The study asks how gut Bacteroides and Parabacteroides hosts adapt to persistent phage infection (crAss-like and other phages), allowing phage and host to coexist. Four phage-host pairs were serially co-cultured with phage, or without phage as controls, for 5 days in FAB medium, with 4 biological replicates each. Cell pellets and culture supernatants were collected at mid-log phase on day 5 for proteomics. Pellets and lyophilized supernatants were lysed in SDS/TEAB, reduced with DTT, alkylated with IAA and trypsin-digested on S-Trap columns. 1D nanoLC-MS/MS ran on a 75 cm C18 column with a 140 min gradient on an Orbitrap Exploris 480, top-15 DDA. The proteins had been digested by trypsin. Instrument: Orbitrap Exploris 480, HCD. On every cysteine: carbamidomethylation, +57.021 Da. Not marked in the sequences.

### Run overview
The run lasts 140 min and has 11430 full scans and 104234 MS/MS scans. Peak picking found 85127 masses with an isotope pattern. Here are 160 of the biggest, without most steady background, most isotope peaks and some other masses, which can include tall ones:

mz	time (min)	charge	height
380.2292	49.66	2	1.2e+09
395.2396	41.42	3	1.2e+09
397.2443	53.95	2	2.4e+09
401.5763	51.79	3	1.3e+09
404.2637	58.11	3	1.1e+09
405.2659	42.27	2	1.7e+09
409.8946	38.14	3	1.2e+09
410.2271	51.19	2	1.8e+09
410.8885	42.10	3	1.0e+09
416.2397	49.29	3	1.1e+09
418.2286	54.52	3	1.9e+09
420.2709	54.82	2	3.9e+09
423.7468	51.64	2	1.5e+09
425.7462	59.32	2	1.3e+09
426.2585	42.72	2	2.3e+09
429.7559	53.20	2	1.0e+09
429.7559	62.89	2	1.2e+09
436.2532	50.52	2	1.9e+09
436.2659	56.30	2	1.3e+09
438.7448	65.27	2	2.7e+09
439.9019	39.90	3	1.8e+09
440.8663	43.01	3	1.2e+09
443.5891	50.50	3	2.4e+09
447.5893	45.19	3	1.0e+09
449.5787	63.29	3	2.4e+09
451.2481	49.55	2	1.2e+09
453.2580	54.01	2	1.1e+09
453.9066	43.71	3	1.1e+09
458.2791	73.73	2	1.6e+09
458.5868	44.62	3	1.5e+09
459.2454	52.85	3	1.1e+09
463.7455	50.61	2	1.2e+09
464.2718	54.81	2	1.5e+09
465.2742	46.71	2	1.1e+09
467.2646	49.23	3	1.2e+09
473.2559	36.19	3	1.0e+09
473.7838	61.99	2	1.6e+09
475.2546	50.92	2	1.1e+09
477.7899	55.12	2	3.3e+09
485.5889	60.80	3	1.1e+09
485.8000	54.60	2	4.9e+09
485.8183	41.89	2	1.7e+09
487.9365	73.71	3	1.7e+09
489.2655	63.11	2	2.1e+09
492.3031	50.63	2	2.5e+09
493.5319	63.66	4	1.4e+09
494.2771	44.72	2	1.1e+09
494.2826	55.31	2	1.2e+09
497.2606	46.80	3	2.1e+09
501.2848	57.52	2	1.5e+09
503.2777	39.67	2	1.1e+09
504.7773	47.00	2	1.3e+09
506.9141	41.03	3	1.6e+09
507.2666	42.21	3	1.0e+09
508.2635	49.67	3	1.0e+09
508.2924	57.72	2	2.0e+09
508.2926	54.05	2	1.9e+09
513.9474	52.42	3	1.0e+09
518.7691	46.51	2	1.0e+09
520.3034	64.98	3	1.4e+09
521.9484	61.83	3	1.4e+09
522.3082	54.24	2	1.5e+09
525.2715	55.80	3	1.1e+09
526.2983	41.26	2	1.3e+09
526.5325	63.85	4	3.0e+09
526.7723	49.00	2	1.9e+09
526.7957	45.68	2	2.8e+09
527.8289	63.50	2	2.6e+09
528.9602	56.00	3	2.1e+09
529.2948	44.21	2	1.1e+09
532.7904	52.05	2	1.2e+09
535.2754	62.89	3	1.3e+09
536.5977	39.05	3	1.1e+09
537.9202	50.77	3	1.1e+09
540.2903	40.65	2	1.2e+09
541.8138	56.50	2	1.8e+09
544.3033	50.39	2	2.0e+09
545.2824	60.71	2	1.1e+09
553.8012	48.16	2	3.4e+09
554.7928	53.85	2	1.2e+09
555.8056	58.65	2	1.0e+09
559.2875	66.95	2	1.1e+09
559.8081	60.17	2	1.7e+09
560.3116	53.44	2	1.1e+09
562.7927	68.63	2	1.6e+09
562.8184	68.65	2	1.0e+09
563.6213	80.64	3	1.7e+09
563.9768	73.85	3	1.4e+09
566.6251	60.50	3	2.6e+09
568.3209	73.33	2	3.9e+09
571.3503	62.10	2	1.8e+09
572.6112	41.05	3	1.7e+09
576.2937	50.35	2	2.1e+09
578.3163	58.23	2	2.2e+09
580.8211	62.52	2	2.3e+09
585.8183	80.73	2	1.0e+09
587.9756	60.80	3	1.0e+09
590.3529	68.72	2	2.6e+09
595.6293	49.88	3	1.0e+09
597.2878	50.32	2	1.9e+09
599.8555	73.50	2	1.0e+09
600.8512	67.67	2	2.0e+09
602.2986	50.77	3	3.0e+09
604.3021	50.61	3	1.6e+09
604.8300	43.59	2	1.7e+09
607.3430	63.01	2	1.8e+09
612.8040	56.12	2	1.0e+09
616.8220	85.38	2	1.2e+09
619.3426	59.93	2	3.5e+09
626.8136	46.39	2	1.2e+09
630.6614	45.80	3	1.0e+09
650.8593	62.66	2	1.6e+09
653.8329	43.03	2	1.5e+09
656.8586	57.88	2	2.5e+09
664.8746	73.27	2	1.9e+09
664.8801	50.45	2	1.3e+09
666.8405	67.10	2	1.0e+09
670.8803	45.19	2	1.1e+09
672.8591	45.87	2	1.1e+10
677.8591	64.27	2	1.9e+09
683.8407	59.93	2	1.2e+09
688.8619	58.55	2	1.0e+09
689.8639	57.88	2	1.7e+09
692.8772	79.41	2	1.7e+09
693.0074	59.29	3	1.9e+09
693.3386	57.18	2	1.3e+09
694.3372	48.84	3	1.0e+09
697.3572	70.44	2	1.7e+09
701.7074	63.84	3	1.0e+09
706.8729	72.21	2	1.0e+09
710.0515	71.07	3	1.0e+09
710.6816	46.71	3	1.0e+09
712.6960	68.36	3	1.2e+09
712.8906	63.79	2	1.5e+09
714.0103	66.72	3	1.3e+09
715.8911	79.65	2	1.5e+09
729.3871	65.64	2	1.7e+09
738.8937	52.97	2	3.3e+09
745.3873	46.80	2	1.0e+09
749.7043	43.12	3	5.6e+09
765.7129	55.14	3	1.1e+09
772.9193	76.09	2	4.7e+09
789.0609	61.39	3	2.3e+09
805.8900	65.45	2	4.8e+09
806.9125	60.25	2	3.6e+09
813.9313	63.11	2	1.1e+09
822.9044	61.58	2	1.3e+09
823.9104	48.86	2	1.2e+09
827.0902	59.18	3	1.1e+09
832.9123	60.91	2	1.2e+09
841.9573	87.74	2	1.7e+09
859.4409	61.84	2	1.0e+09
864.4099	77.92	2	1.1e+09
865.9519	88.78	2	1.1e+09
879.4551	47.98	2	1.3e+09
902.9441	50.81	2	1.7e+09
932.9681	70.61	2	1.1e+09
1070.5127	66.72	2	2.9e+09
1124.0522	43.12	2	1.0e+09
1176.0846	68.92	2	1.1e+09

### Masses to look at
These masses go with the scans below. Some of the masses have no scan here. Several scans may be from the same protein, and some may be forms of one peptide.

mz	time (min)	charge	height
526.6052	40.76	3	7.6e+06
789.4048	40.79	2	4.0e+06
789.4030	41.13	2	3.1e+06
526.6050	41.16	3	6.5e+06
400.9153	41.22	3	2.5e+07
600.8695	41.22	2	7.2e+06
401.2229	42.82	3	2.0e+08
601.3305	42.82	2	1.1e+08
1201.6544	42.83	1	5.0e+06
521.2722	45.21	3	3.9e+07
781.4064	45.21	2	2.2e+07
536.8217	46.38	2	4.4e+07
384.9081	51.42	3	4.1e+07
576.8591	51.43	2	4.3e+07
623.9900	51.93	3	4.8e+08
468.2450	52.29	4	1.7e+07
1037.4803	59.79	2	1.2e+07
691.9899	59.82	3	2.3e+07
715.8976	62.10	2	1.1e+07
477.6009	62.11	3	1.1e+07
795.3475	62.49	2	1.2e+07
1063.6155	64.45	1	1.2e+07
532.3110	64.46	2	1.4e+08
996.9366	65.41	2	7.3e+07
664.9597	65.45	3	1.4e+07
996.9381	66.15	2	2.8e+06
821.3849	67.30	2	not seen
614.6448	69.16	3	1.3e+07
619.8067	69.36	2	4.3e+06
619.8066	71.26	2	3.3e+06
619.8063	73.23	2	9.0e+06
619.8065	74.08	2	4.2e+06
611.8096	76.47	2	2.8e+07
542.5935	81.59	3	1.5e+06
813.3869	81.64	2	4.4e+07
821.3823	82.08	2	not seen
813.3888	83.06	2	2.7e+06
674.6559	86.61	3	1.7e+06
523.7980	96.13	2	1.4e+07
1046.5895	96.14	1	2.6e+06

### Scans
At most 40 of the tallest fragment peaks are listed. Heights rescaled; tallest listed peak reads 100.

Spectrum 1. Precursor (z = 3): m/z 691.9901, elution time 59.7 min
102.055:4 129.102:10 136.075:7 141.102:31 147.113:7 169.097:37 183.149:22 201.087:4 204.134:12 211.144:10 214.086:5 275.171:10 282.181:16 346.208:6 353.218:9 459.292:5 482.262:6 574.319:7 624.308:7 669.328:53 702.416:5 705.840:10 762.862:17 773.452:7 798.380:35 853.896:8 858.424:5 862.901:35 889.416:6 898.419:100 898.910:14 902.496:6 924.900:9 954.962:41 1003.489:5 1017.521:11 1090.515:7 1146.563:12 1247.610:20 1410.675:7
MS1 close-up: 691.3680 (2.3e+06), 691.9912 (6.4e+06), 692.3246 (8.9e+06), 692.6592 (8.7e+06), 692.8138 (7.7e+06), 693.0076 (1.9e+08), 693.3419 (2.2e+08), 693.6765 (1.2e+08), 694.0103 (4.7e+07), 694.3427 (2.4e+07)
Fragment assignments:
  147.113 y1 +K
  275.171 y2 +Q
  858.424 y14(2+)
  129.102 y1-18
  102.055 E immonium
  136.075 Y immonium
Assignment: DGGEGQCLTFYTNKDLQK
P(correct): 0.30
Also possible: DGGEGQCITFYTNKDLQK (0.30)
From: DNA helicase RecQ (recQ, A0A414L2N4, Bacteroides intestinalis), if the peptide is right

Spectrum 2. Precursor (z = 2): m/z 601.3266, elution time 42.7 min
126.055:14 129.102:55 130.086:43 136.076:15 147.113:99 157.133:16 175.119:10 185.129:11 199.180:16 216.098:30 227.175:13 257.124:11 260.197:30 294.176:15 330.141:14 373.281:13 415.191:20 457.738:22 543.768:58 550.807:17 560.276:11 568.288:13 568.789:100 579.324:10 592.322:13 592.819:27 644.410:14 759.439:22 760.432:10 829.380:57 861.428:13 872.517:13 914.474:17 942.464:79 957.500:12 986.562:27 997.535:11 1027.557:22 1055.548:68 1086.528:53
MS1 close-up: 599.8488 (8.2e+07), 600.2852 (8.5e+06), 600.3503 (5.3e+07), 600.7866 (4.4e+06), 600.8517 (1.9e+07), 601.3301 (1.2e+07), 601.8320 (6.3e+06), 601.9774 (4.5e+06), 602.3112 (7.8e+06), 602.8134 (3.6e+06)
Fragment assignments:
  147.113 y1 +K
  260.197 y2 +I
  373.281 y3 +I
  644.410 y5 +RD
  759.439 y6 +D
  872.517 y7 +I
  986.562 y8 +N
  550.807 y9(2+) +N
  216.098 b2 +TN
  330.141 b3 +N
  829.380 b7
  415.191 b7(2+)
  942.464 b8 +I
  1055.548 b9 +I
  129.102 y1-18
  130.086 y1-17
  914.474 a8
  1027.557 a9
  592.322 precursor-18(2+)
  592.819 precursor-17(2+)
  199.180 int(II-28)
  227.175 int(II)
Assignment: TNNIDRDIIK
P(correct): 0.90
From: DNA helicase RecQ (recQ, A0A414L2N4, Bacteroides intestinalis)

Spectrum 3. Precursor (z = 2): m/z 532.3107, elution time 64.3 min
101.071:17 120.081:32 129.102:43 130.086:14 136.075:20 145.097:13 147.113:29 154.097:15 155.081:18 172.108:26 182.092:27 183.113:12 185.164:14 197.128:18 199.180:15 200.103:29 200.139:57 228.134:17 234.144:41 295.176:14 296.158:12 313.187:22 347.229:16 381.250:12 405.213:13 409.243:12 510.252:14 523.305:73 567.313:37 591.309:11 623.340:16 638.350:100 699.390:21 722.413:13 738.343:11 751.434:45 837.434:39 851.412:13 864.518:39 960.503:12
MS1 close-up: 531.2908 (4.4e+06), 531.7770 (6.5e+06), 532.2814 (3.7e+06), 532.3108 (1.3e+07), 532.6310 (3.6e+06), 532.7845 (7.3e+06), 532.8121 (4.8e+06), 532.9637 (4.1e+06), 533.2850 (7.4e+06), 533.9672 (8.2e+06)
Fragment assignments:
  147.113 y1 +K
  234.144 y2 +S
  347.229 y3 +L
  567.313 y5 +GY
  638.350 y6 +A
  751.434 y7 +I
  864.518 y8 +L
  200.103 b2 +QA
  313.187 b3 +L
  129.102 y1-18
  130.086 y1-17
  182.092 b2-18
  295.176 b3-18
  296.158 b3-17
  409.243 b4-17
  101.071 a1
  172.108 a2
  523.305 precursor-18(2+)
  405.213 int(IAGY)
  136.075 Y immonium
Assignment: QALIAGYLSK
P(correct): 0.99
From: DNA helicase RecQ (recQ, A0A414L2N4, Bacteroides intestinalis)
Probable second peptide in the scan: NLDVLAYEK (2+), giving b2 228.134, y4 510.252, y5 623.340, y6 722.413, y7 837.434

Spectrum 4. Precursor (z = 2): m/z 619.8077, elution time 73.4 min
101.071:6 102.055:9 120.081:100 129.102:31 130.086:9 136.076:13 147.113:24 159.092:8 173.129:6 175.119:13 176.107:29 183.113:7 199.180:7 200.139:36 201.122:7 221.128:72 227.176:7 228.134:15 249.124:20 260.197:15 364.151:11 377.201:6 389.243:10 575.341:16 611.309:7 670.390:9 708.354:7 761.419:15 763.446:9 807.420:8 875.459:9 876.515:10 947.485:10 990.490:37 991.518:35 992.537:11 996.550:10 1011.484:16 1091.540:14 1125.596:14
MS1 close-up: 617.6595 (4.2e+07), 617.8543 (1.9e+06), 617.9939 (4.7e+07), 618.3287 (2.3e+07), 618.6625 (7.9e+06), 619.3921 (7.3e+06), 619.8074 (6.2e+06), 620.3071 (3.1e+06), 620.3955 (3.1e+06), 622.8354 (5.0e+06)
Fragment assignments:
  147.113 y1 +K
  260.197 y2 +L
  389.243 y3 +E
  575.341 y5 +SV
  761.419 y6 +W
  875.459 y7 +N
  990.490 y8 +D
  1091.540 y9 +T
  249.124 b2 +FT
  364.151 b3 +D
  129.102 y1-18
  130.086 y1-17
  221.128 a2
  102.055 E immonium
  120.081 F immonium
  159.092 W immonium
Assignment: FTDNWSVELK
P(correct): 0.90
From: OmpA family protein (DWX27_07550, A0A3E4KW00, Bacteroides intestinalis)

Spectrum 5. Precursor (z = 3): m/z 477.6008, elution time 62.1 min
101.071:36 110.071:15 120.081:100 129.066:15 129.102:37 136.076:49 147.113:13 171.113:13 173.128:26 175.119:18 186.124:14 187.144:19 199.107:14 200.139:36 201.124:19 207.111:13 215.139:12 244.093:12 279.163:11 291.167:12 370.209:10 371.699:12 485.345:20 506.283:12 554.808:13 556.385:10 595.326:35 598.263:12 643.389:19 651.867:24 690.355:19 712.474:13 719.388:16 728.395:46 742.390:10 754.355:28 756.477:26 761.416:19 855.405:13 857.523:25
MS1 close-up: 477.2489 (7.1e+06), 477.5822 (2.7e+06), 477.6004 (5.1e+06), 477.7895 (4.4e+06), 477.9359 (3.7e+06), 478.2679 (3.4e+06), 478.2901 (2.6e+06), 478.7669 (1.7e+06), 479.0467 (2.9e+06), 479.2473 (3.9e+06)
Fragment assignments:
  147.113 y1 +K
  291.167 y3 +SG
  719.388 y7
  595.326 y11(2+)
  651.867 y12(2+) +I
  129.066 b2 +GA
  129.102 y1-18
  186.124 y2-18
  101.071 a2
Assignment: GAIDQVKSDILSGK
P(correct): 0.90
From: DNA helicase RecQ (recQ, A0A414L2N4, Bacteroides intestinalis)

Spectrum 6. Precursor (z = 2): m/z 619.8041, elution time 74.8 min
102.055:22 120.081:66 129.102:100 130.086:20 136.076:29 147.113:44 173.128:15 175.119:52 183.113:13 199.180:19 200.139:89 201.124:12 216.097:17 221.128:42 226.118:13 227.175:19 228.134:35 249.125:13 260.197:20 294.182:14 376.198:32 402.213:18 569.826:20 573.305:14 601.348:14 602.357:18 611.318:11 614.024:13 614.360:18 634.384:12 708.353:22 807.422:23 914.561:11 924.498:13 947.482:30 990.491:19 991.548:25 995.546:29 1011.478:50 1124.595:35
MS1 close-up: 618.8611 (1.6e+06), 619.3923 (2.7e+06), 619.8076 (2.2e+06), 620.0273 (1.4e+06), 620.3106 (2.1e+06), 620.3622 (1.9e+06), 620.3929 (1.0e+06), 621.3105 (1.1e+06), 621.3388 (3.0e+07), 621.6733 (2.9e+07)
Fragment assignments:
  147.113 y1 +K
  294.182 y2 +F
  708.353 y6
  807.422 y7 +V
  1011.478 y9 +GM(+15.99)
  228.134 b2 +NL
  129.102 y1-18
  130.086 y1-17
  947.482 y9-64
  200.139 a2
  102.055 E immonium
  120.081 F immonium
Assignment: NLGM(+15.99)VDAEVFK
P(correct): 0.70
From: DNA helicase RecQ (recQ, A0A414L2N4, Bacteroides intestinalis), if the peptide is right

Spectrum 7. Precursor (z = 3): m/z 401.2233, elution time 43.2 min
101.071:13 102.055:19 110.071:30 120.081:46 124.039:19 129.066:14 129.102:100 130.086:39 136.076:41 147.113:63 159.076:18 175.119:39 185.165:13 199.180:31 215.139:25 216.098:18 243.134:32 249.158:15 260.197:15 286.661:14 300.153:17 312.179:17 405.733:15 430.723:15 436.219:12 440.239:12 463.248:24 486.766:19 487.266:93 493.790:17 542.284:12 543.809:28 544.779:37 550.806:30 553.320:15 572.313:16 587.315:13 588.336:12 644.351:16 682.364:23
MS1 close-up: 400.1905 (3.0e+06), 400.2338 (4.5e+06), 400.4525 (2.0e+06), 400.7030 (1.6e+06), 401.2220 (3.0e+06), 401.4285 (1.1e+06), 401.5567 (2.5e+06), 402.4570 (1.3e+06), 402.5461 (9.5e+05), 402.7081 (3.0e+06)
The same neutral mass as scan 2, at another charge and at about the same time. Recurring here: that scan's b2, y1, y2 and y9(2+).
Fragment assignments:
  147.113 y1 +K
  260.197 y2 +I
  550.806 y9(2+)
  216.098 b2 +TN
  129.102 y1-18
  130.086 y1-17
Assignment: TNNIDRDIIK
P(correct): 0.90
From: DNA helicase RecQ (recQ, A0A414L2N4, Bacteroides intestinalis)

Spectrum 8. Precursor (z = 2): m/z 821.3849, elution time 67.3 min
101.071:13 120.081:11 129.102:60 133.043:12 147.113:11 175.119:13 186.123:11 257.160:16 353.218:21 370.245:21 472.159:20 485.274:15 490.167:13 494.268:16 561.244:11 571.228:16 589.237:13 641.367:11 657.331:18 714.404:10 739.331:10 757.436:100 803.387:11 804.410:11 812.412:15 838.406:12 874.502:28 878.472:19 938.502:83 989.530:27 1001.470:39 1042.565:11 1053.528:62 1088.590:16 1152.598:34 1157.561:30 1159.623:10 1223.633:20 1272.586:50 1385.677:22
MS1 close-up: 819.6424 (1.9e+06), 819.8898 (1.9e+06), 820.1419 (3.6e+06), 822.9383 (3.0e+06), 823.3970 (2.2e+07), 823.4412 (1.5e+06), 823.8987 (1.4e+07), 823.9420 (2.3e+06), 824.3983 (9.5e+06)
Fragment assignments:
  147.113 y1 +K
  494.268 y4 +SM(+15.99)L
  657.331 y5 +Y
  938.502 y8 +PAL
  1053.528 y9 +D
  1152.598 y10 +V
  1223.633 y11 +A
  490.167 b6
  589.237 b7 +V
  129.102 y1-18
  874.502 y8-64
  989.530 y9-64
  472.159 b6-18
  571.228 b7-18
  561.244 a7
  133.043 C(cam) immonium
Assignment: GGGSCAVDPALYSM(+15.99)LK
P(correct): 0.90
From: DNA helicase RecQ (recQ, A0A414L2N4, Bacteroides intestinalis)

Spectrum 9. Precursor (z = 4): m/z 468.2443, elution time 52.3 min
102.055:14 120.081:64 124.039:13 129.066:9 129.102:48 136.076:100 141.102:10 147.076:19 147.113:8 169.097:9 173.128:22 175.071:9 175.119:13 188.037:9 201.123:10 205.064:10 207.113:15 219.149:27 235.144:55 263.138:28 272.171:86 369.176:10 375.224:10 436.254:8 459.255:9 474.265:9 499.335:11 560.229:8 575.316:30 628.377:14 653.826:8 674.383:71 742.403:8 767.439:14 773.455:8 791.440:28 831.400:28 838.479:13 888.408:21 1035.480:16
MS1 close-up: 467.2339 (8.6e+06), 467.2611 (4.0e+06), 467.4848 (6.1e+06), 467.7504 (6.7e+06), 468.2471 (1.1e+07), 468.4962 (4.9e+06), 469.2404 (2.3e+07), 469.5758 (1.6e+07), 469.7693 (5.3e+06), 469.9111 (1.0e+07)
Fragment assignments:
  147.113 y1 +K
  499.335 y4 +VRP
  628.377 y5 +E
  791.440 y6 +Y
  175.071 b2 +SS
  129.102 y1-18
  147.076 a2
  102.055 E immonium
  120.081 F immonium
  136.076 Y immonium
Assignment: SSFNRPNLYYEVRPK
P(correct): 0.90
From: DNA helicase RecQ (recQ, A0A414L2N4, Bacteroides intestinalis)

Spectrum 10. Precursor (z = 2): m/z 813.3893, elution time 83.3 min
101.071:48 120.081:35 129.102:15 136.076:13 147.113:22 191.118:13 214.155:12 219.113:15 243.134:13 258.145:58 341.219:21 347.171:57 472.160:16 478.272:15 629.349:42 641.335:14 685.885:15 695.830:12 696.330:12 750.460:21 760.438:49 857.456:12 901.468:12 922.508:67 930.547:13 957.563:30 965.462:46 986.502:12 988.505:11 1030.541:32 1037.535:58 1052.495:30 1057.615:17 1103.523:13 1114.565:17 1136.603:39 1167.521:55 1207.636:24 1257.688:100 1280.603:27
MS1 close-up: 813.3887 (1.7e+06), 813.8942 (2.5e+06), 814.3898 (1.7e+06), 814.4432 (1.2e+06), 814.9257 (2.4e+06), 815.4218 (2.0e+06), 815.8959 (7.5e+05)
Against scan 8, this peptide measures about 15.99 Da lighter. The peaks in common include that scan's y1. Shifted by that mass: scan 8's y4 to 478.272, y5 to 641.335, y8 to 922.508, y9 to 1037.535, y10 to 1136.603.
Fragment assignments:
  147.113 y1 +K
  478.272 y4 +SML
  641.335 y5 +Y
  922.508 y8 +PAL
  1037.535 y9 +D
  1136.603 y10 +V
  1207.636 y11 +A
  129.102 y1-18
  472.160 b6-18
  136.076 Y immonium
Assignment: GGGSCAVDPALYSMLK
P(correct): 0.90
From: DNA helicase RecQ (recQ, A0A414L2N4, Bacteroides intestinalis)
Probable second peptide in the scan: FAQIDSPESGIM(+15.99)TSK (2+), giving b2 219.113, b3 347.171, y9 965.462, y10 1052.495, y11 1167.521, y12 1280.603

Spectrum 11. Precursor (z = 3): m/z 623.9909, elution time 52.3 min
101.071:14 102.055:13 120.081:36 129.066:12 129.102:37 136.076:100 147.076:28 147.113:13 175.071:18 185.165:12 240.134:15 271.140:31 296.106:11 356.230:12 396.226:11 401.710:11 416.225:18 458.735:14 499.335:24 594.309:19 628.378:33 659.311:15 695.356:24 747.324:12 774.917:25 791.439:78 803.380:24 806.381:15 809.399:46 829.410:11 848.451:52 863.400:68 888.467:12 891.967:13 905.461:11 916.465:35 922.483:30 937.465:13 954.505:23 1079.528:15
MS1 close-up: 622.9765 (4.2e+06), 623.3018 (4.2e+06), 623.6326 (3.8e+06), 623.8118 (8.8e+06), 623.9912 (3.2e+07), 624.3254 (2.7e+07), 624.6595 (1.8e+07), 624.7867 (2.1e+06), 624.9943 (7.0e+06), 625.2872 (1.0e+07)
The same neutral mass as scan 9, in a different charge state and at about the same time. Shared peaks include that scan's b2, y1, y4, y5 and y6.
Fragment assignments:
  147.113 y1 +K
  499.335 y4 +VRP
  628.378 y5 +E
  791.439 y6 +Y
  396.226 y6(2+)
  954.505 y7 +Y
  774.917 y12(2+)
  848.451 y13(2+) +F
  891.967 y14(2+) +S
  175.071 b2 +SS
  803.380 b7
  916.465 b8 +L
  458.735 b8(2+)
  1079.528 b9 +Y
  129.102 y1-18
  147.076 a2
  888.467 a8
  102.055 E immonium
  120.081 F immonium
  136.076 Y immonium
Assignment: SSFNRPNLYYEVRPK
P(correct): 0.99
From: DNA helicase RecQ (recQ, A0A414L2N4, Bacteroides intestinalis)
Probable second peptide in the scan: VGNIGFNEPGSR (2+), giving b3 271.140, y4 416.225, y6 659.311, y7 806.381, y8 863.400

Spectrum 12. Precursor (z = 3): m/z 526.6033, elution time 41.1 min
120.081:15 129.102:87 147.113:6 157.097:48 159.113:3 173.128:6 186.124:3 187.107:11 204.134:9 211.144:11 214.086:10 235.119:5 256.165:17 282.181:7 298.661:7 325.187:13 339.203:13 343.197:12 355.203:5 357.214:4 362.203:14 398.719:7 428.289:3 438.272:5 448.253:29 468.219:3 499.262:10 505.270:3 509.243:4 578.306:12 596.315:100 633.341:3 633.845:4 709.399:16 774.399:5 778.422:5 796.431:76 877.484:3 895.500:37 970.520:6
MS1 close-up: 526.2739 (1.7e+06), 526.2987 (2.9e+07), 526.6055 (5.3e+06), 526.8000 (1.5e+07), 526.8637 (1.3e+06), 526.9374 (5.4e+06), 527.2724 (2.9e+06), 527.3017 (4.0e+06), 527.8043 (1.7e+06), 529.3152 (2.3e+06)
Fragment assignments:
  147.113 y1 +K
  204.134 y2 +G
  159.113 y3(2+) +I
  774.399 y7
  970.520 y9 +PV
  129.102 y1-18
  186.124 y2-18
  187.107 y2-17
  633.341 y12-18(2+)
  505.270 precursor-64(3+)
  120.081 F immonium
  633.845 y12-18(2+) 13C
Assignment: FM(+15.99)QGKPVAEQEIGK
P(correct): 0.90
From: DNA helicase RecQ (recQ, A0A414L2N4, Bacteroides intestinalis)
Probable second peptide in the scan: GVVSLPHGTGK (2+), giving b2 157.097, b3 256.165, b4 343.197, y4 362.203, y5 499.262, y6 596.315, y7 709.399, y8 796.431, y9 895.500

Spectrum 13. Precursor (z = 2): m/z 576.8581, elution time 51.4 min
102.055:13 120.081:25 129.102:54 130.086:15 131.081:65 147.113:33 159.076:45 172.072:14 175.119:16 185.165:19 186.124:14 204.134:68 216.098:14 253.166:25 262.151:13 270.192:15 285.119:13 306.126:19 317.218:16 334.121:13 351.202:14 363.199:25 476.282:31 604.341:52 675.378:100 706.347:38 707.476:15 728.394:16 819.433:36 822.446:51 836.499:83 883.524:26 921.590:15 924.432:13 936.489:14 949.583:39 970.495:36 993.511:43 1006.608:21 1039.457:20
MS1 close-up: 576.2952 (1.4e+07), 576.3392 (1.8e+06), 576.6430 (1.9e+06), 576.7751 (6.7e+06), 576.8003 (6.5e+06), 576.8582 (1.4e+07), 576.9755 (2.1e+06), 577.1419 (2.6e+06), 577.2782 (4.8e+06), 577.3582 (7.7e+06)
Fragment assignments:
  147.113 y1 +K
  204.134 y2 +G
  317.218 y3 +I
  883.524 y8
  270.192 b2 +IR
  836.499 b7
  949.583 b8 +I
  1006.608 b9 +G
  129.102 y1-18
  130.086 y1-17
  186.124 y2-18
  253.166 b2-17
  921.590 a8
  102.055 E immonium
Assignment: IRPIINEIGK
P(correct): 0.90
From: DNA helicase RecQ (recQ, A0A414L2N4, Bacteroides intestinalis)
Probable second peptide in the scan: SAGNFAQLTSR (2+), giving b2 159.076, y1 175.119, b3 216.098, y2 262.151, y3 363.199, y4 476.282, y5 604.341, y6 675.378, y7 822.446, y8 936.489, y9 993.511

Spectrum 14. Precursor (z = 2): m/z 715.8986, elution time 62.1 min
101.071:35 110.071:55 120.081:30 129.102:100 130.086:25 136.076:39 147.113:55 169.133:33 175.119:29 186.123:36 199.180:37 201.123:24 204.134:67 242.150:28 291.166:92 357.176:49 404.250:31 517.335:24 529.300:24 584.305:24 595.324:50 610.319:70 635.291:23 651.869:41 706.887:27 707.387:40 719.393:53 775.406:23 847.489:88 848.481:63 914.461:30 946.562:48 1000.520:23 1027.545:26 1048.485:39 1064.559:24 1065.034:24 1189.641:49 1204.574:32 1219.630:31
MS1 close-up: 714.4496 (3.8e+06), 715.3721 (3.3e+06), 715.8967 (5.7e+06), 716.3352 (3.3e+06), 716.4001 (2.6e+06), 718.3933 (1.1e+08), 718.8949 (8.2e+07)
Same neutral mass as scan 5, at another charge and at about the same time. Recurring here: that scan's y1, y3, y7, y11(2+) and y12(2+).
Fragment assignments:
  147.113 y1 +K
  204.134 y2 +G
  291.166 y3 +S
  404.250 y4 +L
  517.335 y5 +I
  719.393 y7 +SD
  847.489 y8 +K
  946.562 y9 +V
  1189.641 y11 +DQ
  595.324 y11(2+)
  651.869 y12(2+) +I
  242.150 b3 +GAI
  357.176 b4 +D
  584.305 b6 +QV
  914.461 b9 +KSD
  1027.545 b10 +I
  129.102 y1-18
  130.086 y1-17
  186.123 y2-18
  529.300 y10-17(2+)
  101.071 a2
  706.887 precursor-18(2+)
  707.387 precursor-17(2+)
  201.123 int(LS)
Assignment: GAIDQVKSDILSGK
P(correct): 0.99
From: DNA helicase RecQ (recQ, A0A414L2N4, Bacteroides intestinalis)

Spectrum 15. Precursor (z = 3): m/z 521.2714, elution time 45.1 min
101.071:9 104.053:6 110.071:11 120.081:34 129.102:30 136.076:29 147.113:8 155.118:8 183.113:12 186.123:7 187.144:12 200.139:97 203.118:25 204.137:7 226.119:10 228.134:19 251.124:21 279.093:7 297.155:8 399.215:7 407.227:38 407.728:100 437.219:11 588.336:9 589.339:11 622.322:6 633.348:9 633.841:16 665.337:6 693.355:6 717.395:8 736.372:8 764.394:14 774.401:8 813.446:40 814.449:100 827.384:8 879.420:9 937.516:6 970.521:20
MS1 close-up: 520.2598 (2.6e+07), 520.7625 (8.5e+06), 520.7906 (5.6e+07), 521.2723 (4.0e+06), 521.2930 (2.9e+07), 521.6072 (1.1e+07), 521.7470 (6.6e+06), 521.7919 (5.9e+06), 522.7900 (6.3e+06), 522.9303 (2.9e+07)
Compared with scan 12, this peptide measures about 16.00 Da lighter. Recurring here: scan 12's y1, y2, y7 and y9.
Fragment assignments:
  147.113 y1 +K
  204.137 y2 +G
  774.401 y7
  970.521 y9 +PV
  129.102 y1-18
  186.123 y2-18
  633.348 y12-18(2+)
  633.841 y12-17(2+)
  251.124 a2
  101.071 Q immonium
  104.053 M immonium
  120.081 F immonium
Assignment: FMQGKPVAEQEIGK
P(correct): 0.90
From: DNA helicase RecQ (recQ, A0A414L2N4, Bacteroides intestinalis)
Probable second peptide in the scan: YDAATSTWK (2+), giving y5 622.322, y6 693.355, y7 764.394, y8 879.420

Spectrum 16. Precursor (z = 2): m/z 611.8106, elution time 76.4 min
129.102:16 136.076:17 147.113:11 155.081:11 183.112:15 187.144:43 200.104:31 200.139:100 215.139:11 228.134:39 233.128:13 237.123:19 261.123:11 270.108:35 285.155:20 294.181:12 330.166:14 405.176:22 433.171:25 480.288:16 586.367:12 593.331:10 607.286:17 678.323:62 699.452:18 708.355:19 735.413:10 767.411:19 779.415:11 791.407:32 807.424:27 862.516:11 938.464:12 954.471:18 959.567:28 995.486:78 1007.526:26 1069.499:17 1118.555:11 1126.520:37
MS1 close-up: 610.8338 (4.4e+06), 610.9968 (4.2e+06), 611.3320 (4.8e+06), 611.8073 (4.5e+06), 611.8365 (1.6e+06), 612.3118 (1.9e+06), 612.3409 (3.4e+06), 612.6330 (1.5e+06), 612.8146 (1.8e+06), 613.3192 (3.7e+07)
Fragment assignments:
  147.113 y1 +K
  294.181 y2 +F
  593.331 y5 +AEV
  708.355 y6 +D
  807.424 y7 +V
  938.464 y8 +M
  995.486 y9 +G
  228.134 b2 +NL
  285.155 b3 +G
  129.102 y1-18
  200.139 a2
Assignment: NLGMVDAEVFK
P(correct): 0.99
From: DNA helicase RecQ (recQ, A0A414L2N4, Bacteroides intestinalis)
Probable second peptide in the scan: TYPYLIGQIR (2+), giving y5 586.367, y6 699.452, y7 862.516, y8 959.567

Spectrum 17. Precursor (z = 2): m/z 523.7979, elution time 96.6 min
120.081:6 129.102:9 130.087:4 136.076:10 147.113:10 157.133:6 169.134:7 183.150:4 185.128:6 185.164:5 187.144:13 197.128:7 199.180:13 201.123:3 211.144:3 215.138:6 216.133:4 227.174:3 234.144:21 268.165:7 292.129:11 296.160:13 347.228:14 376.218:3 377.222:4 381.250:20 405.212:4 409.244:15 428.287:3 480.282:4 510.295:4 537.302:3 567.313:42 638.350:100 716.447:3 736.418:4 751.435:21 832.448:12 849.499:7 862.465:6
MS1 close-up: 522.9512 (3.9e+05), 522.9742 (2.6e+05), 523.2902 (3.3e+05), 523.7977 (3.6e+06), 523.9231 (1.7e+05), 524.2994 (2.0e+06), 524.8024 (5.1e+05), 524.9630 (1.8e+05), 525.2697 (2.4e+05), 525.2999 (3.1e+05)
Compared with scan 3, the neutral mass is about 17.03 Da lighter. The peaks in common include that scan's y1, y2, y3, y5, y6 and y7. Shifted by that mass: scan 3's b3 to 296.160.
Fragment assignments:
  147.113 y1 +K
  234.144 y2 +S
  347.228 y3 +L
  510.295 y4 +Y
  567.313 y5 +G
  638.350 y6 +A
  751.435 y7 +I
  376.218 y7(2+)
  296.160 b3 +(-17.03)-QAL
  409.244 b4 +I
  480.282 b5 +A
  537.302 b6 +G
  129.102 y1-18
  130.087 y1-17
  216.133 y2-18
  268.165 a3
  381.250 a4
  157.133 int(AL-28)
  185.128 int(AL)
  199.180 int(LI-28)
  201.123 int(LS)
  227.174 int(LI)
  292.129 int(AGY)
  405.212 int(IAGY)
  136.076 Y immonium
Assignment: (-17.03)-QALIAGYLSK
P(correct): 0.99
From: DNA helicase RecQ (recQ, A0A414L2N4, Bacteroides intestinalis)

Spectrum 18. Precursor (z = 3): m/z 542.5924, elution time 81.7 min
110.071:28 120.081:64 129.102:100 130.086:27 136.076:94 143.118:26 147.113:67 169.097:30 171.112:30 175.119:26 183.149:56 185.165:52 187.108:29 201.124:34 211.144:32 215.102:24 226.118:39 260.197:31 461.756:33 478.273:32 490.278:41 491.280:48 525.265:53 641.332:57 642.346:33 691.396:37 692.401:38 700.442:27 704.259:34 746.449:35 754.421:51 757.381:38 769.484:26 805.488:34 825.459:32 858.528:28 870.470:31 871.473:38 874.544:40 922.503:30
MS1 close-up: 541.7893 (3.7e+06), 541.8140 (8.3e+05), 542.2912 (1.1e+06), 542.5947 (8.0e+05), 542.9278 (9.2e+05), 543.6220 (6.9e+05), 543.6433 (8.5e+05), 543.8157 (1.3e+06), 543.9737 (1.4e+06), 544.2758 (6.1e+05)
The same neutral mass as scan 10, at another charge, but 2 min earlier. Shared peaks include that scan's y1, y4, y5 and y8.
Fragment assignments:
  147.113 y1 +K
  260.197 y2 +L
  478.273 y4 +SM
  641.332 y5 +Y
  754.421 y6 +L
  825.459 y7 +A
  922.503 y8 +P
  461.756 y8(2+)
  704.259 b8
  129.102 y1-18
  130.086 y1-17
  136.076 Y immonium
Assignment: GGGSCAVDPALYSMLK
P(correct): 0.90
From: DNA helicase RecQ (recQ, A0A414L2N4, Bacteroides intestinalis)

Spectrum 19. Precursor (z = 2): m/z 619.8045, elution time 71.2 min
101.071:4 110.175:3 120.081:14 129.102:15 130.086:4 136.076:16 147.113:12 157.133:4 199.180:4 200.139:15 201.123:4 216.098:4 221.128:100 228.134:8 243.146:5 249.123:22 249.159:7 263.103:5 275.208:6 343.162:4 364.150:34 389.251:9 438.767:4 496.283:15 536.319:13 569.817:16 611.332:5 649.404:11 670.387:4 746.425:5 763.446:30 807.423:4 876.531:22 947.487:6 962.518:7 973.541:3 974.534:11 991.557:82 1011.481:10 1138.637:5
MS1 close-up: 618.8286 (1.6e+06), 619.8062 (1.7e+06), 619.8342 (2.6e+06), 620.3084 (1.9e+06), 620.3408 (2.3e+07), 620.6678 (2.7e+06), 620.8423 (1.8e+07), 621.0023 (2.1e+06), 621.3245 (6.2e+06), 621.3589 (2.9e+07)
Relative to scan 16, the neutral mass is about 15.99 Da heavier. Recurring here: scan 16's b2, y1 and y7. Moved by the same mass: scan 16's y9 to 1011.481.
Fragment assignments:
  147.113 y1 +K
  807.423 y7
  1011.481 y9 +GM(+15.99)
  228.134 b2 +NL
  129.102 y1-18
  130.086 y1-17
  947.487 y9-64
  200.139 a2
  120.081 F immonium
Assignment: NLGM(+15.99)VDAEVFK
P(correct): 0.90
From: DNA helicase RecQ (recQ, A0A414L2N4, Bacteroides intestinalis)
Probable second peptide in the scan: TFDLNLFNKK (2+), giving b2 249.123, y2 275.208, b3 364.150, y3 389.251, y4 536.319, y5 649.404, y6 763.446, y7 876.531, y8 991.557

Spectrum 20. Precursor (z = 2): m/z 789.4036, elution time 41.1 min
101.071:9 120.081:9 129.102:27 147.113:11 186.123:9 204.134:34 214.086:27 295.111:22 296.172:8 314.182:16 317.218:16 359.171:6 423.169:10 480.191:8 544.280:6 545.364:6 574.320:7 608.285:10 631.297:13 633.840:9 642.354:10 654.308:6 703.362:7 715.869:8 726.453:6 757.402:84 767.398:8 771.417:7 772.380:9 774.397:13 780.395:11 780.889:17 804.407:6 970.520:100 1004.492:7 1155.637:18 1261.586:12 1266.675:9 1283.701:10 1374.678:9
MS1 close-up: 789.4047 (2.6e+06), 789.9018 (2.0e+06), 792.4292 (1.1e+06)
Same neutral mass as scan 12, in a different charge state and at about the same time. Recurring here: that scan's y1, y2, y7 and y9.
Fragment assignments:
  147.113 y1 +K
  204.134 y2 +G
  317.218 y3 +I
  574.320 y5 +QE
  703.362 y6 +E
  774.397 y7 +A
  970.520 y9 +PV
  1155.637 y11 +GK
  1283.701 y12 +Q
  642.354 y12(2+)
  715.869 y13(2+) +M(+15.99)
  295.111 b2 +FM(+15.99)
  423.169 b3 +Q
  480.191 b4 +G
  608.285 b5 +K
  804.407 b7 +PV
  1004.492 b9 +AE
  1261.586 b11 +QE
  631.297 b11(2+)
  1374.678 b12 +I
  129.102 y1-18
  186.123 y2-18
  1266.675 y12-17
  633.840 y12-17(2+)
  359.171 b3-64
  757.402 precursor-64(2+)
  780.395 precursor-18(2+)
  780.889 precursor-17(2+)
  314.182 int(QGK)
  654.308 int(PVAEQE)
  101.071 Q immonium
  120.081 F immonium
Assignment: FM(+15.99)QGKPVAEQEIGK
P(correct): 0.99
From: DNA helicase RecQ (recQ, A0A414L2N4, Bacteroides intestinalis)

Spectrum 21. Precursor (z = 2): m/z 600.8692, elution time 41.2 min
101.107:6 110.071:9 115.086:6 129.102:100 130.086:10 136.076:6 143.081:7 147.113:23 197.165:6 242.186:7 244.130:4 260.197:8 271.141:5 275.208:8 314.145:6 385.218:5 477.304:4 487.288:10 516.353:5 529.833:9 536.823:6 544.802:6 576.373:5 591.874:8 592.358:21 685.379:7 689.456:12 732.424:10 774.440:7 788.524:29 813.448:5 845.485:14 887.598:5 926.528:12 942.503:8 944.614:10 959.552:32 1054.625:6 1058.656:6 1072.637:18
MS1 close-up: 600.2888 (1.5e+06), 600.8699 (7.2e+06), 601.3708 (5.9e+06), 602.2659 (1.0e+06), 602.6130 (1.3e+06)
Fragment assignments:
  147.113 y1 +K
  275.208 y2 +K
  516.353 y4 +QL
  732.424 y6 +TD
  959.552 y8 +NL
  1072.637 y9 +I
  536.823 y9(2+)
  242.186 b2 +KI
  813.448 b7
  926.528 b8 +L
  1054.625 b9 +K
  129.102 y1-18
  130.086 y1-17
  101.107 a1
  592.358 precursor-17(2+)
Assignment: KINLTDQLKK
P(correct): 0.99
From: DNA helicase RecQ (recQ, A0A414L2N4, Bacteroides intestinalis)

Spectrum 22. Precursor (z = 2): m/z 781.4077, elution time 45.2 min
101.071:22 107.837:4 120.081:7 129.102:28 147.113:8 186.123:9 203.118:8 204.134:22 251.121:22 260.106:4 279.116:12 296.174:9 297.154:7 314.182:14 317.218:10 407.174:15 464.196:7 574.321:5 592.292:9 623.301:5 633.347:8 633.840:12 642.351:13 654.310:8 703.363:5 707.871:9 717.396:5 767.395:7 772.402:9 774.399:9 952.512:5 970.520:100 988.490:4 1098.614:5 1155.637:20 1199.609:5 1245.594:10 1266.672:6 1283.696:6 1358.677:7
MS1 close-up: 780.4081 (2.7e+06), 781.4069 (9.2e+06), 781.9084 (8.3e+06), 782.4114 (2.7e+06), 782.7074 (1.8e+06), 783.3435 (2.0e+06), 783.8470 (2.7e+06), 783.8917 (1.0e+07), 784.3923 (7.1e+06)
Same neutral mass as scan 15, at another charge and at about the same time. The peaks in common include that scan's y1, y2, y7 and y9.
Fragment assignments:
  147.113 y1 +K
  204.134 y2 +G
  317.218 y3 +I
  574.321 y5 +QE
  703.363 y6 +E
  774.399 y7 +A
  970.520 y9 +PV
  1098.614 y10 +K
  1155.637 y11 +G
  1283.696 y12 +Q
  642.351 y12(2+)
  707.871 y13(2+) +M
  279.116 b2 +FM
  407.174 b3 +Q
  464.196 b4 +G
  592.292 b5 +K
  988.490 b9
  1245.594 b11 +QE
  623.301 b11(2+)
  1358.677 b12 +I
  129.102 y1-18
  186.123 y2-18
  952.512 y9-18
  1266.672 y12-17
  633.347 y12-18(2+)
  633.840 y12-17(2+)
  251.121 a2
  772.402 precursor-18(2+)
  260.106 int(MQ)
  314.182 int(QGK)
  654.310 int(PVAEQE)
  101.071 Q immonium
  120.081 F immonium
Assignment: FMQGKPVAEQEIGK
P(correct): 0.99
From: DNA helicase RecQ (recQ, A0A414L2N4, Bacteroides intestinalis)

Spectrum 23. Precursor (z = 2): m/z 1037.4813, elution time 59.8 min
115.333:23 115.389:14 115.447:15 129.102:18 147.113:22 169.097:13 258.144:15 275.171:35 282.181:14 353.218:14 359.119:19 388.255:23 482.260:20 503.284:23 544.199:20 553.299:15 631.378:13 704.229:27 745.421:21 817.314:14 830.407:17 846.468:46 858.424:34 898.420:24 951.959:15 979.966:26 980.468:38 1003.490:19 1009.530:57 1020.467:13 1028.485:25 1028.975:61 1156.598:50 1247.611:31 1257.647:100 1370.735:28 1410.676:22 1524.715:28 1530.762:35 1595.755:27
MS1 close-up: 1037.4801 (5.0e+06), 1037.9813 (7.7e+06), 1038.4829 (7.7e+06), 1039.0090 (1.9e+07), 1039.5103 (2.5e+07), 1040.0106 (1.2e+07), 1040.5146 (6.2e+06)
Fragment assignments:
  147.113 y1 +K
  275.171 y2 +Q
  388.255 y3 +L
  503.284 y4 +D
  631.378 y5 +K
  745.421 y6 +N
  846.468 y7 +T
  1009.530 y8 +Y
  1156.598 y9 +F
  1257.647 y10 +T
  1370.735 y11 +L
  1530.762 y12 +C
  858.424 y14(2+) +GQ
  979.966 y17(2+) +GGE
  359.119 b4
  544.199 b6 +GQ
  704.229 b7 +C
  817.314 b8 +L
  129.102 y1-18
  258.144 y2-17
  1028.975 precursor-17(2+)
  980.468 y17(2+) 13C
Assignment: DGGEGQCLTFYTNKDLQK
P(correct): 0.50
Also possible: DGGEGQCITFYTNKDLQK (0.50)
From: DNA helicase RecQ (recQ, A0A414L2N4, Bacteroides intestinalis)

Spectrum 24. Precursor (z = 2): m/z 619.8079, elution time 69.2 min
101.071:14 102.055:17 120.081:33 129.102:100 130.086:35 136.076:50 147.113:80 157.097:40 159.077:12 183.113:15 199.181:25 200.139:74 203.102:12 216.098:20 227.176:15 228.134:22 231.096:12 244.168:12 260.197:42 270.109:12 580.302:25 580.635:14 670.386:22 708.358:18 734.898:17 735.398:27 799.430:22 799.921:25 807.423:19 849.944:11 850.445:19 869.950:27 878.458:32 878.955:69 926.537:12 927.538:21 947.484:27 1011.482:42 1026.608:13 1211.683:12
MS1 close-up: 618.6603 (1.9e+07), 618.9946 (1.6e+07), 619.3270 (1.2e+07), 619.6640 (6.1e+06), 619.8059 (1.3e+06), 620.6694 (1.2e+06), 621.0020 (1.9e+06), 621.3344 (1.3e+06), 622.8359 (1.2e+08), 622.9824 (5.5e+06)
Same precursor as scan 19, but 2 min earlier. Recurring here: scan 19's b2, y1, y7 and y9.
Fragment assignments:
  147.113 y1 +K
  708.358 y6
  807.423 y7 +V
  1011.482 y9 +GM(+15.99)
  228.134 b2 +NL
  129.102 y1-18
  130.086 y1-17
  947.484 y9-64
  200.139 a2
  102.055 E immonium
  120.081 F immonium
Assignment: NLGM(+15.99)VDAEVFK
P(correct): 0.90
From: DNA helicase RecQ (recQ, A0A414L2N4, Bacteroides intestinalis)

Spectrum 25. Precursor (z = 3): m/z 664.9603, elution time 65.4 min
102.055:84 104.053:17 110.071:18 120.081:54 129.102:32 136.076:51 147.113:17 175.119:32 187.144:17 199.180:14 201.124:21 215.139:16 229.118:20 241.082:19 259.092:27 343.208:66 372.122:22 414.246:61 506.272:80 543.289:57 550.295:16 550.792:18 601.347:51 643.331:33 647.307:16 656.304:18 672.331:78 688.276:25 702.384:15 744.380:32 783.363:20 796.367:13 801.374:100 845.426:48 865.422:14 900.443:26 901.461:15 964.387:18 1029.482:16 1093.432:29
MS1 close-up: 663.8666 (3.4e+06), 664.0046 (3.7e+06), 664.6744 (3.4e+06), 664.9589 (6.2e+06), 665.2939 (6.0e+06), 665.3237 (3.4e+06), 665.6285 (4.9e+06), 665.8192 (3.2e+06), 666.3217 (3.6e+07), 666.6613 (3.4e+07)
Fragment assignments:
  175.119 y1 +R
  343.208 y3 +PA
  414.246 y4 +A
  543.289 y5 +E
  672.331 y6 +E
  801.374 y7 +E
  900.443 y8 +V
  1029.482 y9 +E
  215.139 b2 +IT
  688.276 b6
  964.387 b8 +FE
  1093.432 b9 +E
  783.363 y7-18
  187.144 a2
  201.124 int(EV-28)
  229.118 int(EV)
  241.082 int(EE-18)
  259.092 int(EE)
  102.055 E immonium
  120.081 F immonium
Assignment: ITEDNDFEEVEEEAPAR
P(correct): 0.99
From: DNA helicase RecQ (recQ, A0A414L2N4, Bacteroides intestinalis)

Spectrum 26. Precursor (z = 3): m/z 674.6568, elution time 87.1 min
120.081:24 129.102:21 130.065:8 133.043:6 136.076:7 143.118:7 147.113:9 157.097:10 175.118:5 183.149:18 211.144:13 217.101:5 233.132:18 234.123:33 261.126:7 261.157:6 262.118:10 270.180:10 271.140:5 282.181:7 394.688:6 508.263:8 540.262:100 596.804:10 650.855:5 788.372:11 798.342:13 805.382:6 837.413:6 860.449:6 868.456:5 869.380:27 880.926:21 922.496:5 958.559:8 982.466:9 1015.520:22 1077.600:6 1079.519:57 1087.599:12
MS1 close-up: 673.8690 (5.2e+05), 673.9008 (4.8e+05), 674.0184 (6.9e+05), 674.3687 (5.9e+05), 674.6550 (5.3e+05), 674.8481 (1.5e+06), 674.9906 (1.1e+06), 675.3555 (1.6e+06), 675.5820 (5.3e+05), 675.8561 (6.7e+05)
Fragment assignments:
  147.113 y1 +K
  261.157 y2 +N
  922.496 y8
  650.855 y12(2+)
  837.413 y15(2+) +EED
  880.926 y16(2+) +S
  262.118 b2 +NF
  129.102 y1-18
  234.123 a2
  120.081 F immonium
Assignment: NFSEEDGIAHFINSSLNK
P(correct): 0.90
From: DNA helicase RecQ (recQ, A0A414L2N4, Bacteroides intestinalis)

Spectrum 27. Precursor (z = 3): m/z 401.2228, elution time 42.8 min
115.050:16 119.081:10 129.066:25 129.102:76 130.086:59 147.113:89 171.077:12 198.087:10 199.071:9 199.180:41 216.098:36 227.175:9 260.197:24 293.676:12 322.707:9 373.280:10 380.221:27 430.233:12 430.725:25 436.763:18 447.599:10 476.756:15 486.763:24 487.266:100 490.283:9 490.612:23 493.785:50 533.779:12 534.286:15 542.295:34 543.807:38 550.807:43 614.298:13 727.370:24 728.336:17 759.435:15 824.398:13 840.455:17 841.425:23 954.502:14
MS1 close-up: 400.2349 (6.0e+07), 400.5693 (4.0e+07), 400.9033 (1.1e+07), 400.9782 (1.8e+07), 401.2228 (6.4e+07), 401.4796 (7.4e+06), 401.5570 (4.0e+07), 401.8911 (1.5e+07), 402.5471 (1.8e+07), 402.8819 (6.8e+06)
The same precursor as scan 7 and at about the same time. Shared peaks include scan 7's b2, y1, y2 and y9(2+).
Fragment assignments:
  147.113 y1 +K
  260.197 y2 +I
  373.280 y3 +I
  322.707 y5(2+) +RD
  759.435 y6 +D
  380.221 y6(2+)
  436.763 y7(2+) +I
  493.785 y8(2+) +N
  550.807 y9(2+) +N
  216.098 b2 +TN
  129.102 y1-18
  130.086 y1-17
  542.295 y9-17(2+)
  198.087 b2-18
  199.071 b2-17
  199.180 int(II-28)
  227.175 int(II)
Assignment: TNNIDRDIIK
P(correct): 0.99
From: DNA helicase RecQ (recQ, A0A414L2N4, Bacteroides intestinalis)

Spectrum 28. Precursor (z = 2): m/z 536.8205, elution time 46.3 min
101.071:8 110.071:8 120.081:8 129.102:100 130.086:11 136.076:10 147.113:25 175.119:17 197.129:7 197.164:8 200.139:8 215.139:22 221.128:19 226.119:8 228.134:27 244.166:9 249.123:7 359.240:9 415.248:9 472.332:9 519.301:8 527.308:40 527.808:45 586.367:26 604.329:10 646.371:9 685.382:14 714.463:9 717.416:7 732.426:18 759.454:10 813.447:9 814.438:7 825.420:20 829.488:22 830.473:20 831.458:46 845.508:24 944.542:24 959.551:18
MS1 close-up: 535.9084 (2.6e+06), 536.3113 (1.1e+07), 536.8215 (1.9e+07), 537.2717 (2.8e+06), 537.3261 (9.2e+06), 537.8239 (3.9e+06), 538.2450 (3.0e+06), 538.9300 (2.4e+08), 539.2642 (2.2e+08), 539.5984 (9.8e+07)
Relative to scan 21, the neutral mass is about 128.10 Da lighter. Recurring here: scan 21's b7 and y1. Moved by the same mass: that scan's y6 to 604.329 (y5 here), y8 to 831.458 (y7 here), y9 to 944.542 (y8 here).
Fragment assignments:
  147.113 y1 +K
  604.329 y5
  717.416 y6 +L
  831.458 y7 +N
  944.542 y8 +I
  685.382 b6
  813.447 b7 +Q
  129.102 y1-18
  130.086 y1-17
  814.438 y7-17
  101.071 Q immonium
Assignment: KINLTDQLK
P(correct): 0.99
From: DNA helicase RecQ (recQ, A0A414L2N4, Bacteroides intestinalis)
Probable second peptide in the scan: ELDKNLALR (2+), giving y1 175.119, y3 359.240, y5 586.367, y6 714.463, y7 829.488

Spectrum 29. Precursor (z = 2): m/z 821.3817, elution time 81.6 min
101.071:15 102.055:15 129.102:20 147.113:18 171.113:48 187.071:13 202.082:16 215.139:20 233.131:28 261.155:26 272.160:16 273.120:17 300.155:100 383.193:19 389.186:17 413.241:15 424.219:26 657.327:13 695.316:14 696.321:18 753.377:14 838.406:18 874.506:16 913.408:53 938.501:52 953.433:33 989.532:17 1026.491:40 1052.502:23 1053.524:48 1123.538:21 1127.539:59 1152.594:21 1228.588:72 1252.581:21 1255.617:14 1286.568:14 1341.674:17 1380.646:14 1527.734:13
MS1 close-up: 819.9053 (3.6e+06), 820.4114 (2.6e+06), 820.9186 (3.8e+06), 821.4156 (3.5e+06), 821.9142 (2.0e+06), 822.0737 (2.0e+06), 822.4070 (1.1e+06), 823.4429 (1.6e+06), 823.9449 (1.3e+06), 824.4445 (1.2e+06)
Same precursor as scan 8, but 14 min later. Recurring here: scan 8's y1, y5, y8, y9 and y10.
Fragment assignments:
  147.113 y1 +K
  657.327 y5
  938.501 y8 +PAL
  1053.524 y9 +D
  1152.594 y10 +V
  129.102 y1-18
  753.377 y6-17
  874.506 y8-64
  989.532 y9-64
Assignment: GGGSCAVDPALYSM(+15.99)LK
P(correct): 0.90
From: DNA helicase RecQ (recQ, A0A414L2N4, Bacteroides intestinalis)

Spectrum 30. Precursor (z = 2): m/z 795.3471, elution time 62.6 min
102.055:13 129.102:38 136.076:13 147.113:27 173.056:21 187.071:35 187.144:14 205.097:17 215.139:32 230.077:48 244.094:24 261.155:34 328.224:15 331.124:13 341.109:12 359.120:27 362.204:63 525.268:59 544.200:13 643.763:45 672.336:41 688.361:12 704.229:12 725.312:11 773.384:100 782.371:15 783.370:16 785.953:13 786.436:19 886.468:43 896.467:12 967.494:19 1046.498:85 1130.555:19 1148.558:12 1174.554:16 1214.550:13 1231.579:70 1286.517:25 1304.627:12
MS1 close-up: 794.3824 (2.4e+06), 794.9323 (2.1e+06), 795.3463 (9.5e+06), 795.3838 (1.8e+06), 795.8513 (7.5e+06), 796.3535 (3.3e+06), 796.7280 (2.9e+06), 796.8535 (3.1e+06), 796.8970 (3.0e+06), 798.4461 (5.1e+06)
Fragment assignments:
  147.113 y1 +K
  261.155 y2 +N
  362.204 y3 +T
  525.268 y4 +Y
  672.336 y5 +F
  773.384 y6 +T
  886.468 y7 +L
  1046.498 y8 +C
  1174.554 y9 +Q
  1231.579 y10 +G
  173.056 b2 +DG
  230.077 b3 +G
  359.120 b4 +E
  544.200 b6 +GQ
  704.229 b7 +C
  129.102 y1-18
  1214.550 y10-17
  341.109 b4-18
  331.124 a4
  187.071 int(GE)
  187.144 int(LT-28)
  215.139 int(LT)
  244.094 int(GGE)
  102.055 E immonium
  136.076 Y immonium
Assignment: DGGEGQCLTFYTNK
P(correct): 0.50
Also possible: DGGEGQCITFYTNK (0.50)
From: DNA helicase RecQ (recQ, A0A414L2N4, Bacteroides intestinalis)

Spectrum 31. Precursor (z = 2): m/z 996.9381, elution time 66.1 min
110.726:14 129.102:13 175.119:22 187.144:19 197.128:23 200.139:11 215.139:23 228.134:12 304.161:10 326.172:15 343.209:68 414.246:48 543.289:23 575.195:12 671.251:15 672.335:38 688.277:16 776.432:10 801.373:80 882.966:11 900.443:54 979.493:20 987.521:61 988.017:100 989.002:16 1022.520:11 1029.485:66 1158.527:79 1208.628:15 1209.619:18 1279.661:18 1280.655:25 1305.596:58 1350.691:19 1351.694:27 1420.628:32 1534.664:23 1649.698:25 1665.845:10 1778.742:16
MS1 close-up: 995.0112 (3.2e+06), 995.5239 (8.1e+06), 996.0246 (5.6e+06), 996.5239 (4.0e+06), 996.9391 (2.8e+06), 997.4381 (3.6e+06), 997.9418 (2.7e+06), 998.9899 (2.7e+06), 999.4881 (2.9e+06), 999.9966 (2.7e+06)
The same neutral mass as scan 25, in a different charge state. The peaks in common include that scan's y1, y3, y4, y5, y6, y7, y8 and y9.
Fragment assignments:
  175.119 y1 +R
  343.209 y3 +PA
  414.246 y4 +A
  543.289 y5 +E
  672.335 y6 +E
  801.373 y7 +E
  900.443 y8 +V
  1029.485 y9 +E
  1158.527 y10 +E
  1305.596 y11 +F
  1420.628 y12 +D
  1534.664 y13 +N
  1649.698 y14 +D
  1778.742 y15 +E
  215.139 b2 +IT
  688.277 b6
  197.128 b2-18
  326.172 b3-18
  671.251 b6-17
  187.144 a2
Assignment: ITEDNDFEEVEEEAPAR
P(correct): 0.99
From: DNA helicase RecQ (recQ, A0A414L2N4, Bacteroides intestinalis)

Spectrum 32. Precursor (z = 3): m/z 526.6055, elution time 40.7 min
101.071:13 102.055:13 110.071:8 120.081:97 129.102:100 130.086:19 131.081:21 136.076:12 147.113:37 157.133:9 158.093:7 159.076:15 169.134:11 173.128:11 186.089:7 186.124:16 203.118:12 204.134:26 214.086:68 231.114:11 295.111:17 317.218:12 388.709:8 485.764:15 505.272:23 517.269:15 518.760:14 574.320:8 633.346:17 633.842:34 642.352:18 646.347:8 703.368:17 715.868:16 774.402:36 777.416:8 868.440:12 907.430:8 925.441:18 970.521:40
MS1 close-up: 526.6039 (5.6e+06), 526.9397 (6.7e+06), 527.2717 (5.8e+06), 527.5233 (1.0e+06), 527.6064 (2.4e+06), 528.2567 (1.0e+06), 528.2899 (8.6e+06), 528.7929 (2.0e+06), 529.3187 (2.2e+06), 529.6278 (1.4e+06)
Same neutral mass as scan 20, in a different charge state and at about the same time. The peaks in common include scan 20's y2, y3, y5, y6, y7, y9, y12(2+) and y13(2+).
Fragment assignments:
  147.113 y1 +K
  204.134 y2 +G
  317.218 y3 +I
  574.320 y5 +QE
  703.368 y6 +E
  774.402 y7 +A
  970.521 y9 +PV
  485.764 y9(2+)
  642.352 y12(2+) +QGK
  715.868 y13(2+) +M(+15.99)
  295.111 b2 +FM(+15.99)
  129.102 y1-18
  130.086 y1-17
  186.124 y2-18
  633.346 y12-18(2+)
  633.842 y12-17(2+)
  231.114 b2-64
  505.272 precursor-64(3+)
  158.093 int(QG-28)
  186.089 int(QG)
  101.071 Q immonium
  102.055 E immonium
  120.081 F immonium
Assignment: FM(+15.99)QGKPVAEQEIGK
P(correct): 0.99
From: DNA helicase RecQ (recQ, A0A414L2N4, Bacteroides intestinalis)

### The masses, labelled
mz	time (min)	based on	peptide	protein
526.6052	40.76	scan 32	FM(+15.99)QGKPVAEQEIGK	recQ
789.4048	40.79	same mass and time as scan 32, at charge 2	FM(+15.99)QGKPVAEQEIGK	recQ
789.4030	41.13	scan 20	FM(+15.99)QGKPVAEQEIGK	recQ
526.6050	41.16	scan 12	FM(+15.99)QGKPVAEQEIGK	recQ
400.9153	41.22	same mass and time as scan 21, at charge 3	KINLTDQLKK	recQ
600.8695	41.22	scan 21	KINLTDQLKK	recQ
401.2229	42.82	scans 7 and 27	TNNIDRDIIK	recQ
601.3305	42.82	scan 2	TNNIDRDIIK	recQ
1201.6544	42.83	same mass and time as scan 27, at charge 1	TNNIDRDIIK	recQ
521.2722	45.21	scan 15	FMQGKPVAEQEIGK	recQ
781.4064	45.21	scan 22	FMQGKPVAEQEIGK	recQ
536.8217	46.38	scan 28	KINLTDQLK	recQ
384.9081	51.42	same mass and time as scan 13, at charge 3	IRPIINEIGK	recQ
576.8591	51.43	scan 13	IRPIINEIGK	recQ
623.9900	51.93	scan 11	SSFNRPNLYYEVRPK	recQ
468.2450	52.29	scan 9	SSFNRPNLYYEVRPK	recQ
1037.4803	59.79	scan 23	DGGEGQCLTFYTNKDLQK (I or L uncertain)	recQ
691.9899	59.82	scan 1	DGGEGQCLTFYTNKDLQK (only a guess)	recQ, if the peptide is right
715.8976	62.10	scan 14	GAIDQVKSDILSGK	recQ
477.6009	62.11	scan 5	GAIDQVKSDILSGK	recQ
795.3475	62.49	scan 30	DGGEGQCLTFYTNK (I or L uncertain)	recQ
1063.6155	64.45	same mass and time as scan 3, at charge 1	QALIAGYLSK	recQ
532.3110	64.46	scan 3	QALIAGYLSK	recQ
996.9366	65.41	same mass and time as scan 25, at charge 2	ITEDNDFEEVEEEAPAR	recQ
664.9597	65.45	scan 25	ITEDNDFEEVEEEAPAR	recQ
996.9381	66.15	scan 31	ITEDNDFEEVEEEAPAR	recQ
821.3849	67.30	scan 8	GGGSCAVDPALYSM(+15.99)LK	recQ
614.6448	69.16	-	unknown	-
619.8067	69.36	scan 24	NLGM(+15.99)VDAEVFK	recQ
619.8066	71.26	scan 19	NLGM(+15.99)VDAEVFK	recQ
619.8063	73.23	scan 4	FTDNWSVELK	OmpA family protein (A0A3E4KW00)
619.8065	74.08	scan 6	NLGM(+15.99)VDAEVFK (uncertain)	recQ, if the peptide is right
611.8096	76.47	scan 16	NLGMVDAEVFK	recQ
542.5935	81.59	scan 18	GGGSCAVDPALYSMLK	recQ
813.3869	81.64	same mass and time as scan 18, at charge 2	GGGSCAVDPALYSMLK	recQ
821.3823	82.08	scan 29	GGGSCAVDPALYSM(+15.99)LK	recQ
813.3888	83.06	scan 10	GGGSCAVDPALYSMLK	recQ
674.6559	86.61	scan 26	NFSEEDGIAHFINSSLNK	recQ
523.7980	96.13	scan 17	(-17.03)-QALIAGYLSK	recQ
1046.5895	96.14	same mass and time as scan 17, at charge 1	(-17.03)-QALIAGYLSK	recQ

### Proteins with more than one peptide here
- Scans 2, 3, 5, 7, 8, 9, 10, 11, 12, 13, 14, 15, 16, 17, 18, 19, 20, 21, 22, 23, 24, 25, 26, 27, 28, 29, 30, 31 and 32: 14 peptides of DNA helicase RecQ (recQ, A0A414L2N4, Bacteroides intestinalis). These scans cover residues 5-14, 82-113, 163-172, 193-228, 329-346, 350-363, 474-483 and 509-541 of its 727 residues. Scans 1 and 6 may belong here too.